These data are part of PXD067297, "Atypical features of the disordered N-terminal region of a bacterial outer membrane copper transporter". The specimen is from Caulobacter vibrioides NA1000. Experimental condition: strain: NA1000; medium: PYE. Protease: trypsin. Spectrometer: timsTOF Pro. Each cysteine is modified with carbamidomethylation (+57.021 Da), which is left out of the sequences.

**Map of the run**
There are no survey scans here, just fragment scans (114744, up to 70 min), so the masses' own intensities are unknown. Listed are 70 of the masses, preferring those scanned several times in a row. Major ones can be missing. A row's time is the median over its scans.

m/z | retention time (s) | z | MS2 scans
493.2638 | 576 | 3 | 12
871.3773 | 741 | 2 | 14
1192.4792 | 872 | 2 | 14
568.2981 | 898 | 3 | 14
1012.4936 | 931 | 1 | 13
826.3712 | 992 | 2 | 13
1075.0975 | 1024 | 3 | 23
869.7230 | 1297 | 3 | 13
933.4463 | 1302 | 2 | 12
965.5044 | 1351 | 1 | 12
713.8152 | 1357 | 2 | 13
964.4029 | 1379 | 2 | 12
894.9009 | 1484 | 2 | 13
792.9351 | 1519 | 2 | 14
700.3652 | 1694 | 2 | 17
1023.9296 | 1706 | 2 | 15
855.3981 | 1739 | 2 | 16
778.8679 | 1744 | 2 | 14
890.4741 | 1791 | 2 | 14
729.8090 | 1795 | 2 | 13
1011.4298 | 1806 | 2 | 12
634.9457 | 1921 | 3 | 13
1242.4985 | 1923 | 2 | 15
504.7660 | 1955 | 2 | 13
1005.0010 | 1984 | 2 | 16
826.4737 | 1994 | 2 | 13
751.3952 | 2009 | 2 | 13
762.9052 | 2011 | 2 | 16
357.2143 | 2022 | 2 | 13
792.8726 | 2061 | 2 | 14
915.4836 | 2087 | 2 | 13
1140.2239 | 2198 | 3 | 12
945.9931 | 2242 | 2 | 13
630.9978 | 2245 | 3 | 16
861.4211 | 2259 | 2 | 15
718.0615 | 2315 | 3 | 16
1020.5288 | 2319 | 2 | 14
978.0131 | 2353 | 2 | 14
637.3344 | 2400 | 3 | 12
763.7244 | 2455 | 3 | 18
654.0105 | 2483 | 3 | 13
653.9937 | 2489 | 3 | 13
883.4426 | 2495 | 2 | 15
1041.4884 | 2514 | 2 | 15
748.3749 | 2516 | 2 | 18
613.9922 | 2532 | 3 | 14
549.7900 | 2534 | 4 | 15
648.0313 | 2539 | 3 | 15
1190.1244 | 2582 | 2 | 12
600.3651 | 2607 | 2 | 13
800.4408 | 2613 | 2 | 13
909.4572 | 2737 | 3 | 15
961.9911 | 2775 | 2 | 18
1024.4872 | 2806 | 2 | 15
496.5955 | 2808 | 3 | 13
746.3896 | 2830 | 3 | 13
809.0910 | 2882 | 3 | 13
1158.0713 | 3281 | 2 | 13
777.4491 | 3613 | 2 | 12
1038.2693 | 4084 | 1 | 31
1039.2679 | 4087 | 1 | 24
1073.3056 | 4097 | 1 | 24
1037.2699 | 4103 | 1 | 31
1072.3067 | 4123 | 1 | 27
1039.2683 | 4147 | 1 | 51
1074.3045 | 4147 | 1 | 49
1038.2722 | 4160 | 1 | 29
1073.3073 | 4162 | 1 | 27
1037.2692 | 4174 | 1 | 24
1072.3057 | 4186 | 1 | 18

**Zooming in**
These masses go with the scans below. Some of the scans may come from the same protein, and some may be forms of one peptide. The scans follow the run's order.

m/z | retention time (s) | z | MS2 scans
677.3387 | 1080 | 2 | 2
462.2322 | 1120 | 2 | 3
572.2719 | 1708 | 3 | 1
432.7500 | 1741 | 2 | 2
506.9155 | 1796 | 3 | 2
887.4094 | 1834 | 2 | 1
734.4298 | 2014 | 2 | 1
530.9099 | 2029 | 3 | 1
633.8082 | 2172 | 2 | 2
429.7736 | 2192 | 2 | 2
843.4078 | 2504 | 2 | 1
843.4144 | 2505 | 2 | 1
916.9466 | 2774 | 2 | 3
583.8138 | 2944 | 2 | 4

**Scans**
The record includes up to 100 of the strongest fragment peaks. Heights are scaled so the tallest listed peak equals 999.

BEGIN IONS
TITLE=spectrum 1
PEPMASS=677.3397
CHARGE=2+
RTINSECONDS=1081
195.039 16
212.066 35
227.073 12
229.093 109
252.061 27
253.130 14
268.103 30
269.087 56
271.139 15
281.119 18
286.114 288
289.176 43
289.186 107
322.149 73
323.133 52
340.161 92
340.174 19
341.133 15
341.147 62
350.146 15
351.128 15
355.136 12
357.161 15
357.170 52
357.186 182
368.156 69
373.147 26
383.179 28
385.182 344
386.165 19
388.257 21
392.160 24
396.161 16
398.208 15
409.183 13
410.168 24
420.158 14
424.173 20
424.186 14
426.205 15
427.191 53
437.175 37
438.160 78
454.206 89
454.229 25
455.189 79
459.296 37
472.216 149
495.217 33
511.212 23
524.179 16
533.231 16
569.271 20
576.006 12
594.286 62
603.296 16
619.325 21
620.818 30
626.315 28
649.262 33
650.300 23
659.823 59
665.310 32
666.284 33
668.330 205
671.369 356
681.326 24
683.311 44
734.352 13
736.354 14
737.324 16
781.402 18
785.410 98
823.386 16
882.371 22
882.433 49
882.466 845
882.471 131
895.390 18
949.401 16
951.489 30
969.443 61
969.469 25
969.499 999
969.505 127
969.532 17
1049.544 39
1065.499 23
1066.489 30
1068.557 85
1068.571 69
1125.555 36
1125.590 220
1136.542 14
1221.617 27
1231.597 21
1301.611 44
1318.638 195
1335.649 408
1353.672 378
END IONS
Ranked matches:
1. NNGVSPNPDAVAAK	very high, 99%
Peak labels: 289.19 is y3 +AAK, 388.26 is y4 +V, 459.30 is y5 +A, 671.37 is y7 +PD, 785.41 is y8 +N, 882.47 is y9 +P, 969.50 is y10 +S, 1068.57 is y11 +V, 1125.59 is y12 +G, 229.09 is b2 +NN, 286.11 is b3 +G, 385.18 is b4 +V, 472.22 is b5 +S, 569.27 is b6 +P, 683.31 is b7 +N, 895.39 is b9 +PD, 1065.50 is b11 +AV, 1136.54 is b12 +A, 951.49 is y10-H2O, 1221.62 is y13-H2O, 212.07 is b2-NH3, 268.10 is b3-H2O, 269.09 is b3-NH3, 368.16 is b4-NH3, 454.21 is b5-H2O, 455.19 is b5-NH3, 665.31 is b7-H2O, 666.28 is b7-NH3, 949.40 is b10-NH3, 357.19 is a4, 668.33 is prec-H2O^2, 1353.67 is prec, 271.14 is NGV internal, 424.19 is PNPD internal, 454.23 is PDAVA internal, 495.22 is PNPDA internal, 594.29 is PNPDAV internal

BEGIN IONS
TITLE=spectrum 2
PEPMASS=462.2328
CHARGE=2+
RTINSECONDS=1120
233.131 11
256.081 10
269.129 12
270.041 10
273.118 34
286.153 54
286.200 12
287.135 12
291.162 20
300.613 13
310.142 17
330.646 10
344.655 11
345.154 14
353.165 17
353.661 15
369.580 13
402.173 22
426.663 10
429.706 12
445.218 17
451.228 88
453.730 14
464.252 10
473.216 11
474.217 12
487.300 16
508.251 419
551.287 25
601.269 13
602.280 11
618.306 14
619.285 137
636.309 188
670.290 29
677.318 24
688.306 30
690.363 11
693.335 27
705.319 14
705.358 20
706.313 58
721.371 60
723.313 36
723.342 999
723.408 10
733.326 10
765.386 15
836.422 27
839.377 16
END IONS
Ranked matches:
1. SLSQGFER	very high, 99%
Peak labels: 451.23 is y3 +FER, 508.25 is y4 +G, 636.31 is y5 +Q, 723.34 is y6 +S, 836.42 is y7 +L, 286.15 is y2-H2O, 287.14 is y2-NH3, 619.29 is y5-NH3, 310.14 is y5-NH3^2, 706.31 is y6-NH3, 353.17 is y6-H2O^2, 353.66 is y6-NH3^2, 273.12 is SQG internal

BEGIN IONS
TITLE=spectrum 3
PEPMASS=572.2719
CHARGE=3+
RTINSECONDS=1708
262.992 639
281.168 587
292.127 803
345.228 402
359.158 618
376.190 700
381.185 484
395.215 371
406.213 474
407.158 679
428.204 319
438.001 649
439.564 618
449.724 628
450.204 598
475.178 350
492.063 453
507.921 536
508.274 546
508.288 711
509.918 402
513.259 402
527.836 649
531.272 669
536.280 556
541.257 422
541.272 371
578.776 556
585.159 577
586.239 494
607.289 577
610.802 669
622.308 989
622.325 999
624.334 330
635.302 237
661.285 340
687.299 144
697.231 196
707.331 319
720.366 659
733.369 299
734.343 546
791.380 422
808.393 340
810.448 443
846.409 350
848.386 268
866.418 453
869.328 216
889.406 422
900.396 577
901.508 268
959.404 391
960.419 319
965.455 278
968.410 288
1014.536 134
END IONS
Ranked matches:
1. ASAESLYQGGENYVAR	very high, 99%
Peak labels: 345.23 is y3 +VAR, 508.29 is y4 +Y, 622.33 is y5 +N, 376.19 is y6^2 +E, 808.39 is y7 +G, 578.78 is y10^2 +YQG, 635.30 is y11^2 +L, 359.16 is b4, 733.37 is y6-H2O, 734.34 is y6-NH3, 791.38 is y7-NH3, 848.39 is y8-NH3, 541.26 is b6-H2O, 889.41 is b9-H2O, 407.16 is ENY internal

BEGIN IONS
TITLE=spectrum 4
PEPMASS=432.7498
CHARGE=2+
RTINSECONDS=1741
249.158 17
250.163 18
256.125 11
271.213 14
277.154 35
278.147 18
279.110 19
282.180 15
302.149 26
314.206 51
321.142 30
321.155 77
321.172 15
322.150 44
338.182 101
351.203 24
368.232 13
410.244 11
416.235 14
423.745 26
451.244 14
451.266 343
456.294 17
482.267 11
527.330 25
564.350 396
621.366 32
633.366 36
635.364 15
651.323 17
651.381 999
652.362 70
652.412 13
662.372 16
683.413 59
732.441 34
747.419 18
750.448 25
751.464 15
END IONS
Ranked matches:
1. GGVSLIYR	very high, 99%
Peak labels: 338.18 is y2 +YR, 451.27 is y3 +I, 564.35 is y4 +L, 651.38 is y5 +S, 750.45 is y6 +V, 321.16 is y2-NH3, 633.37 is y5-H2O, 732.44 is y6-H2O, 423.75 is prec-H2O^2, 249.16 is IY-CO internal, 277.15 is IY internal, 314.21 is SLI internal

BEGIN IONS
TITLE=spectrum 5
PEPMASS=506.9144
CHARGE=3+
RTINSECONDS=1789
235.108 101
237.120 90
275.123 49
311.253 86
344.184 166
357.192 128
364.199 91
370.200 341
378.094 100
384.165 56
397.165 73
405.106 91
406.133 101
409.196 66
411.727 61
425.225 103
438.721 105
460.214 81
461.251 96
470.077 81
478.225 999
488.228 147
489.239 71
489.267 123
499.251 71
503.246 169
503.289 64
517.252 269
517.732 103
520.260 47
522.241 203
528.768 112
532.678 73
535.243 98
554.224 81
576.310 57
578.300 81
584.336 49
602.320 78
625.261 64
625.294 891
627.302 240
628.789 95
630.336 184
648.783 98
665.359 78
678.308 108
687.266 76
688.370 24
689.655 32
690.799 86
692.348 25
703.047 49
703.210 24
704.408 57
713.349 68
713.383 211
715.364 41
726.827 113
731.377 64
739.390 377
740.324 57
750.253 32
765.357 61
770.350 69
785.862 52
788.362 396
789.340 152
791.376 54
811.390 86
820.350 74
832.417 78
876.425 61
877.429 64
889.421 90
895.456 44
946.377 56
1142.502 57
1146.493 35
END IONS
Ranked matches:
1. HHLELTYFDTSR	very high, 99%
Peak labels: 478.23 is y4, 625.29 is y5 +F, 788.36 is y6 +Y, 889.42 is y7 +T, 275.12 is b2 +HH, 517.25 is b4 +LE, 630.34 is b5 +L, 731.38 is b6 +T, 460.21 is y4-H2O, 770.35 is y6-H2O, 370.20 is b3-H2O, 499.25 is b4-H2O, 713.38 is b6-H2O, 357.19 is b6-H2O^2, 876.43 is b7-H2O, 438.72 is b7-H2O^2, 344.18 is ELT internal, 877.43 is b7-H2O M+1

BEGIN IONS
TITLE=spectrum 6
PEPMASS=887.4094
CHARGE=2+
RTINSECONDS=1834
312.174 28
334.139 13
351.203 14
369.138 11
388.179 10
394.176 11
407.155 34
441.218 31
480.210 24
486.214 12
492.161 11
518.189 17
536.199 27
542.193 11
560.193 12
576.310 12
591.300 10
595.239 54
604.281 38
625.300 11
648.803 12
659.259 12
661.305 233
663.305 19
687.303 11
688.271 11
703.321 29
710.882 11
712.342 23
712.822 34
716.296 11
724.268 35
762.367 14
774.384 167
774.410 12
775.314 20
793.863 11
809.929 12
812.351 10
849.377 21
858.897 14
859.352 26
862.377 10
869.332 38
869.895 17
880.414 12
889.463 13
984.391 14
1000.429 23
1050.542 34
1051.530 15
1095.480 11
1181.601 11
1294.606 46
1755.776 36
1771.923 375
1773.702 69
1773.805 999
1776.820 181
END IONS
Ranked matches:
1. STYQDEYILGYEHR	very high, 99%
Peak labels: 312.17 is y2 +HR, 441.22 is y3 +E, 604.28 is y4 +Y, 661.31 is y5 +G, 774.38 is y6 +L, 1050.54 is y8 +YI, 1294.61 is y10 +DE, 480.21 is b4, 595.24 is b5 +D, 724.27 is b6 +E, 1000.43 is b8 +YI, 703.32 is y11-NH3^2, 334.14 is b3-H2O, 869.33 is b7-H2O, 1095.48 is b9-H2O, 1773.81 is prec, 407.16 is YQD internal, 536.20 is YQDE internal

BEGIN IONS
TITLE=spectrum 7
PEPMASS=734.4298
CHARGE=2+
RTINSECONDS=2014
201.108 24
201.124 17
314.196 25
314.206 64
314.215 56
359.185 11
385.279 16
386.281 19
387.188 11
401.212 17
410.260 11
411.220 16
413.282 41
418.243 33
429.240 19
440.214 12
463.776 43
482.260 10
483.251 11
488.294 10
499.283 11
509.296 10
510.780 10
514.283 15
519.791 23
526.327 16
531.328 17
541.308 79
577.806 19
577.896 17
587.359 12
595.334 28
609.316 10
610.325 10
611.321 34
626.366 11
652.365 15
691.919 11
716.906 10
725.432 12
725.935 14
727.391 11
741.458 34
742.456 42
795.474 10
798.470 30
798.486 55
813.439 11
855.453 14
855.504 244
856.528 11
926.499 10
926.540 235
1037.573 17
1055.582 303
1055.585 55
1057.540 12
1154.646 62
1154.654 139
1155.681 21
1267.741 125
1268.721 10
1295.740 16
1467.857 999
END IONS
Ranked matches:
1. SLIVEAGGPIIKDR	very high, 99%
Peak labels: 418.24 is y3 +KDR, 531.33 is y4 +I, 741.46 is y6 +PI, 798.49 is y7 +G, 855.50 is y8 +G, 926.54 is y9 +A, 463.78 is y9^2, 1055.59 is y10 +E, 1154.65 is y11 +V, 1267.74 is y12 +I, 201.12 is b2 +SL, 314.21 is b3 +I, 413.28 is b4 +V, 727.39 is b8, 401.21 is y3-NH3, 1037.57 is y10-H2O, 519.79 is y10-NH3^2, 595.33 is b6-H2O, 652.37 is b7-H2O, 385.28 is a4, 725.43 is prec-H2O^2, 1467.86 is prec, 725.94 is prec-H2O^2 M+1

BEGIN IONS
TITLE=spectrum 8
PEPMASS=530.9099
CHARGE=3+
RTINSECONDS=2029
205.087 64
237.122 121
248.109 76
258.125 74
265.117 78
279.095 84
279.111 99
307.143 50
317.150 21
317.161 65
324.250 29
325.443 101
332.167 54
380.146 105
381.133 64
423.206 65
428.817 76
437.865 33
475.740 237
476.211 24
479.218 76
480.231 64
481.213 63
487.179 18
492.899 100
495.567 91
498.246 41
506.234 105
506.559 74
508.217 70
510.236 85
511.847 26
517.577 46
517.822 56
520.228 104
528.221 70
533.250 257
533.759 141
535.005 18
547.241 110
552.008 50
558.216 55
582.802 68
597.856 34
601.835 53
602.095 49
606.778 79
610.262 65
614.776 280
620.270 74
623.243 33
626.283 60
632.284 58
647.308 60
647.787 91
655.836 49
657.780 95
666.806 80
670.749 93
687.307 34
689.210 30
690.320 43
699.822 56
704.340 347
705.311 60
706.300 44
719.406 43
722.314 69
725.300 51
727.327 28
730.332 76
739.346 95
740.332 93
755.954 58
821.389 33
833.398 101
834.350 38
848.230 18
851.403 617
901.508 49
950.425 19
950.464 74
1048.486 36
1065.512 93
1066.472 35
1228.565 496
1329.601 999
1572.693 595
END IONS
Ranked matches:
1. GGFTYDVFGDRNDK	very high, 99%
Peak labels: 647.31 is y5, 704.34 is y6 +G, 851.40 is y7 +F, 950.46 is y8 +V, 475.74 is y8^2, 1065.51 is y9 +D, 533.25 is y9^2, 1228.57 is y10 +Y, 614.78 is y10^2, 492.90 is y12^3 +FT, 740.33 is b7, 1329.60 is b12, 687.31 is y6-NH3, 833.40 is y7-H2O, 1048.49 is y9-NH3, 730.33 is y12-NH3^2, 508.22 is b5-H2O, 623.24 is b6-H2O, 722.31 is b7-H2O, 237.12 is TY-CO internal, 265.12 is TY internal, 380.15 is TYD internal, 479.22 is TYDV internal

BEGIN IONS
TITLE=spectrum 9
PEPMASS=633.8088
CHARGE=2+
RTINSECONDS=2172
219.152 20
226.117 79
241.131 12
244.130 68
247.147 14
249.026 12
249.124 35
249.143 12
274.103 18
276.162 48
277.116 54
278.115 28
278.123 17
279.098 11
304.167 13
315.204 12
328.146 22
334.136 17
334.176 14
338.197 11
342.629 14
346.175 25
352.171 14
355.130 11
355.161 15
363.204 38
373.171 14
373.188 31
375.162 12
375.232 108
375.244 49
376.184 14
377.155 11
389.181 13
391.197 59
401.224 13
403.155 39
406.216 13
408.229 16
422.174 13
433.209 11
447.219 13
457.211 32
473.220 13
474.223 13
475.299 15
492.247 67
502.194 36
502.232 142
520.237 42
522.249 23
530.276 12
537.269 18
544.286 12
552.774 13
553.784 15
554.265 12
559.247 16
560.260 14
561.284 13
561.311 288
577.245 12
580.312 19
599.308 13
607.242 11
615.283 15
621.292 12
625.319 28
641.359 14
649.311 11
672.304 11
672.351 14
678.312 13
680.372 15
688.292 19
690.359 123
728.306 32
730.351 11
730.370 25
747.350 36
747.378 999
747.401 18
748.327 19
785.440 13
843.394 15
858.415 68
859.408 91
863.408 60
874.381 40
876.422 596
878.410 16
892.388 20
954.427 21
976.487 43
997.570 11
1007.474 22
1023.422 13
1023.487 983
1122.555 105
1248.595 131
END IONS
Ranked matches:
1. GSVFEGEWVTR	very high, 99%
Peak labels: 276.16 is y2 +TR, 375.23 is y3 +V, 561.31 is y4 +W, 690.36 is y5 +E, 747.38 is y6 +G, 876.42 is y7 +E, 1023.49 is y8 +F, 1122.56 is y9 +V, 244.13 is b3 +GSV, 391.20 is b4 +F, 520.24 is b5 +E, 892.39 is b8 +GEW, 544.29 is y4-NH3, 672.35 is y5-H2O, 730.35 is y6-NH3, 858.42 is y7-H2O, 859.41 is y7-NH3, 552.77 is y9-H2O^2, 226.12 is b3-H2O, 373.19 is b4-H2O, 502.23 is b5-H2O, 559.25 is b6-H2O, 688.29 is b7-H2O, 874.38 is b8-H2O, 363.20 is a4, 492.25 is a5, 249.12 is FE-CO internal, 277.12 is FE internal, 334.18 is SVF internal, 376.18 is VFE internal, 433.21 is VFEG internal, 502.19 is EGEW internal

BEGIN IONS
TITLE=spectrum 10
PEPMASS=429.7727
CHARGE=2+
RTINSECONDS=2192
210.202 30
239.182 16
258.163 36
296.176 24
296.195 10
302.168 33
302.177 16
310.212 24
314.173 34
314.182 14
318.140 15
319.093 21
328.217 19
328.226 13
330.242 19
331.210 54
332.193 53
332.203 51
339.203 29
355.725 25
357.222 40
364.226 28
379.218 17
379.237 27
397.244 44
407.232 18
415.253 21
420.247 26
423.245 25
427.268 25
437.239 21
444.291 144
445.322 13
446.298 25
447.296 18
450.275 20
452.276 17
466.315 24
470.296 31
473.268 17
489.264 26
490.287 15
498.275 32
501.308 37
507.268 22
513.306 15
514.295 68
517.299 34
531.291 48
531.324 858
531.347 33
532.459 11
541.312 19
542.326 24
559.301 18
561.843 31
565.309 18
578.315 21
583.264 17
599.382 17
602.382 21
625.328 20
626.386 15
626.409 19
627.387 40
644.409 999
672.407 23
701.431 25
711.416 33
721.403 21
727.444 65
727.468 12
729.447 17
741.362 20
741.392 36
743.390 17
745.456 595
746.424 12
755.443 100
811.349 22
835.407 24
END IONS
Ranked matches:
1. LTLSLGVR	very high, 99%
Peak labels: 331.21 is y3 +GVR, 444.29 is y4 +L, 531.32 is y5 +S, 644.41 is y6 +L, 745.46 is y7 +T, 328.23 is b3 +LTL, 415.25 is b4 +S, 314.18 is y3-NH3, 427.27 is y4-NH3, 513.31 is y5-H2O, 514.30 is y5-NH3, 627.39 is y6-NH3, 727.44 is y7-H2O, 364.23 is y7-H2O^2, 310.21 is b3-H2O, 397.24 is b4-H2O, 302.17 is TLS internal

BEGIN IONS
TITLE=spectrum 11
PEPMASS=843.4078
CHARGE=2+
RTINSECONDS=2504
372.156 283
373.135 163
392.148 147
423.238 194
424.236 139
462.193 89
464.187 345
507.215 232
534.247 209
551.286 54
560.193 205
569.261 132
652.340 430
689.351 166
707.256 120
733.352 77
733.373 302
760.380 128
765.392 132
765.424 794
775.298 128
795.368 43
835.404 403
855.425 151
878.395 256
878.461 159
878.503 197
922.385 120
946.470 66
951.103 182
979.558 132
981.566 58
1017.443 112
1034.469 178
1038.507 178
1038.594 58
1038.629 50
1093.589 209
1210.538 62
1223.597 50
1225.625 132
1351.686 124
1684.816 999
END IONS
Ranked matches:
1. GYDQENTLLTQFTR	very high, 99%
Peak labels: 423.24 is y3 +FTR, 551.29 is y4 +Q, 652.34 is y5 +T, 765.42 is y6 +L, 878.50 is y7 +L, 979.56 is y8 +T, 1093.59 is y9 +N, 733.37 is y12^2 +DQE, 464.19 is b4, 707.26 is b6 +EN, 1034.47 is b9 +TLL, 1017.44 is b9-NH3, 373.14 is DQE internal

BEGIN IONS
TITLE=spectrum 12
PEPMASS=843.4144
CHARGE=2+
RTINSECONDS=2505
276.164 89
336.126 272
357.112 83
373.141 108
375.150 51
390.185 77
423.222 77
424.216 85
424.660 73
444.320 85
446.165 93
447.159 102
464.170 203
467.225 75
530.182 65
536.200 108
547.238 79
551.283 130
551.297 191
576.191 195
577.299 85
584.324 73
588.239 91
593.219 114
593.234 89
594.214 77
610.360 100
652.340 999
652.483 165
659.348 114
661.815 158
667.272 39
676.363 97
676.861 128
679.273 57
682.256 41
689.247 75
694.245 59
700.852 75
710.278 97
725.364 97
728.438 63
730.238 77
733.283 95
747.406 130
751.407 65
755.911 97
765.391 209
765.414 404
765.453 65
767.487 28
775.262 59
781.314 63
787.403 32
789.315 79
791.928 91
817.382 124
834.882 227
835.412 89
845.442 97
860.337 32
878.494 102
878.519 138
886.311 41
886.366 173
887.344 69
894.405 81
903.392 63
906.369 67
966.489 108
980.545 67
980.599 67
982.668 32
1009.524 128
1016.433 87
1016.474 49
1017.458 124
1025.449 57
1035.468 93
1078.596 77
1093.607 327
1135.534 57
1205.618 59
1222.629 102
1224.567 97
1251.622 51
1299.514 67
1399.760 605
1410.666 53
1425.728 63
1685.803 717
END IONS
The same precursor as scan 11 and at about the same time. Recurring here: scan 11's y4, y5, y6, y7 and y9.
Ranked matches:
1. GYDQENTLLTQFTR	very high, 99%
Peak labels: 276.16 is y2 +TR, 551.30 is y4 +QF, 652.34 is y5 +T, 765.41 is y6 +L, 878.52 is y7 +L, 1093.61 is y9 +NT, 1222.63 is y10 +E, 464.17 is b4, 593.22 is b5 +E, 1135.53 is b10, 1410.67 is b12 +QF, 747.41 is y6-H2O, 1205.62 is y10-NH3, 446.17 is b4-H2O, 447.16 is b4-NH3, 576.19 is b5-NH3, 689.25 is b6-H2O, 903.39 is b8-H2O, 1016.47 is b9-H2O, 1017.46 is b9-NH3, 834.88 is prec-NH3^2, 1685.80 is prec, 536.20 is YDQE internal

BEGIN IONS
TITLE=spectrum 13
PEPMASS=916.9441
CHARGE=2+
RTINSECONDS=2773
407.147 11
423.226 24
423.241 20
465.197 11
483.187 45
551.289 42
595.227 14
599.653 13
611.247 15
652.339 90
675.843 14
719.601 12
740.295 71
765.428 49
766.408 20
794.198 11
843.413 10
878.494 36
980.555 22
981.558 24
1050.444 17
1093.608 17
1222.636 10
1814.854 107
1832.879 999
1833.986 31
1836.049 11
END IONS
Relative to scan 12, the neutral mass is about 147.06 Da heavier. The peaks in common include scan 12's y4, y5, y6, y9 and y10. Moved by the same mass: scan 12's b5 to 740.30 (b6 here).
Ranked matches:
1. FGYDQENTLLTQFTR	very high, 99%
Peak labels: 423.24 is y3 +FTR, 551.29 is y4 +Q, 652.34 is y5 +T, 765.43 is y6 +L, 878.49 is y7 +L, 1093.61 is y9 +NT, 1222.64 is y10 +E, 675.84 is y11^2 +Q, 843.41 is y14^2 +GYD, 483.19 is b4, 611.25 is b5 +Q, 740.30 is b6 +E, 1050.44 is b9-H2O, 1832.88 is prec

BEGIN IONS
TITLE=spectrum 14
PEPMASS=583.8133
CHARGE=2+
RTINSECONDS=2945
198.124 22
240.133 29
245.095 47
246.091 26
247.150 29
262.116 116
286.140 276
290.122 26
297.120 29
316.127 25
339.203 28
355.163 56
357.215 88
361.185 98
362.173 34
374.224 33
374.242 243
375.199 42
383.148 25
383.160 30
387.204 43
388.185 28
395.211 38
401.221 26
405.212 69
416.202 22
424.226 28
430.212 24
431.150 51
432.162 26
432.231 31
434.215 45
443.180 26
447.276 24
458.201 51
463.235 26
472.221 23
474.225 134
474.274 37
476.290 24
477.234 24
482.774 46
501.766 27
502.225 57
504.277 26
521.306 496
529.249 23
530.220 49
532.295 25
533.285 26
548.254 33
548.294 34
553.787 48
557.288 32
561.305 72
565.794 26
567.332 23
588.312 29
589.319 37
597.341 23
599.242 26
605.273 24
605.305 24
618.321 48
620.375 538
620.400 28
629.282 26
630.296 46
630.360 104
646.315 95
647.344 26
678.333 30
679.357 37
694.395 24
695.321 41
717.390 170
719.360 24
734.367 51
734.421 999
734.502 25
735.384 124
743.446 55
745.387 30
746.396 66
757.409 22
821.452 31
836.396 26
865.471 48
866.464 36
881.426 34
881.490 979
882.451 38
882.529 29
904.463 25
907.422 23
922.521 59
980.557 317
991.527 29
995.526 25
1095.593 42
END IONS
Ranked matches:
1. ADVFNVFNLK	very high, 99%
Peak labels: 374.24 is y3 +NLK, 521.31 is y4 +F, 620.38 is y5 +V, 734.42 is y6 +N, 881.49 is y7 +F, 980.56 is y8 +V, 1095.59 is y9 +D, 548.29 is y9^2, 286.14 is b3 +ADV, 646.32 is b6 +FNV, 907.42 is b8 +FN, 357.22 is y3-NH3, 504.28 is y4-NH3, 717.39 is y6-NH3, 529.25 is b5-H2O, 530.22 is b5-NH3, 629.28 is b6-NH3, 618.32 is a6, 361.19 is VFN internal, 362.17 is DVF internal, 474.27 is VFNL internal

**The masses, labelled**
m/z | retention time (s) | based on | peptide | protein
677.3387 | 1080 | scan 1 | NNGVSPNPDAVAAK | OAR protein (A0A0H3C6X0)
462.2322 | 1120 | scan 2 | SLSQGFER | OAR protein (A0A0H3C6X0)
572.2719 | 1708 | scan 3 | ASAESLYQGGENYVAR | OAR protein (A0A0H3C6X0)
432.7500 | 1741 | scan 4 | GGVSLIYR | OAR protein (A0A0H3C6X0)
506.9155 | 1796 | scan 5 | HHLELTYFDTSR | OAR protein (A0A0H3C6X0)
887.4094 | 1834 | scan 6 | STYQDEYILGYEHR | OAR protein (A0A0H3C6X0)
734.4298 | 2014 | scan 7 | SLIVEAGGPIIKDR | OAR protein (A0A0H3C6X0)
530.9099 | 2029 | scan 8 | GGFTYDVFGDRNDK | OAR protein (A0A0H3C6X0)
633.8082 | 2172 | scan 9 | GSVFEGEWVTR | OAR protein (A0A0H3C6X0)
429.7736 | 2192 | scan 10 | LTLSLGVR | OAR protein (A0A0H3C6X0)
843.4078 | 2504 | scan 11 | GYDQENTLLTQFTR | OAR protein (A0A0H3C6X0)
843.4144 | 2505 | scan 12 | GYDQENTLLTQFTR | OAR protein (A0A0H3C6X0)
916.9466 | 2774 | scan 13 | FGYDQENTLLTQFTR | OAR protein (A0A0H3C6X0)
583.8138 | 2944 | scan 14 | ADVFNVFNLK | OAR protein (A0A0H3C6X0)

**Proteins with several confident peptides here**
- Scans 1, 2, 3, 4, 5, 6, 7, 8, 9, 10, 11, 12, 13 and 14: 13 peptides of OAR protein (CCNA_00974, A0A0H3C6X0). These scans cover residues 72-79, 306-319, 364-375, 396-411, 493-507, 566-573, 598-611, 696-709, 713-726, 733-740, 965-975 and 1006-1015 of its 1055 residues.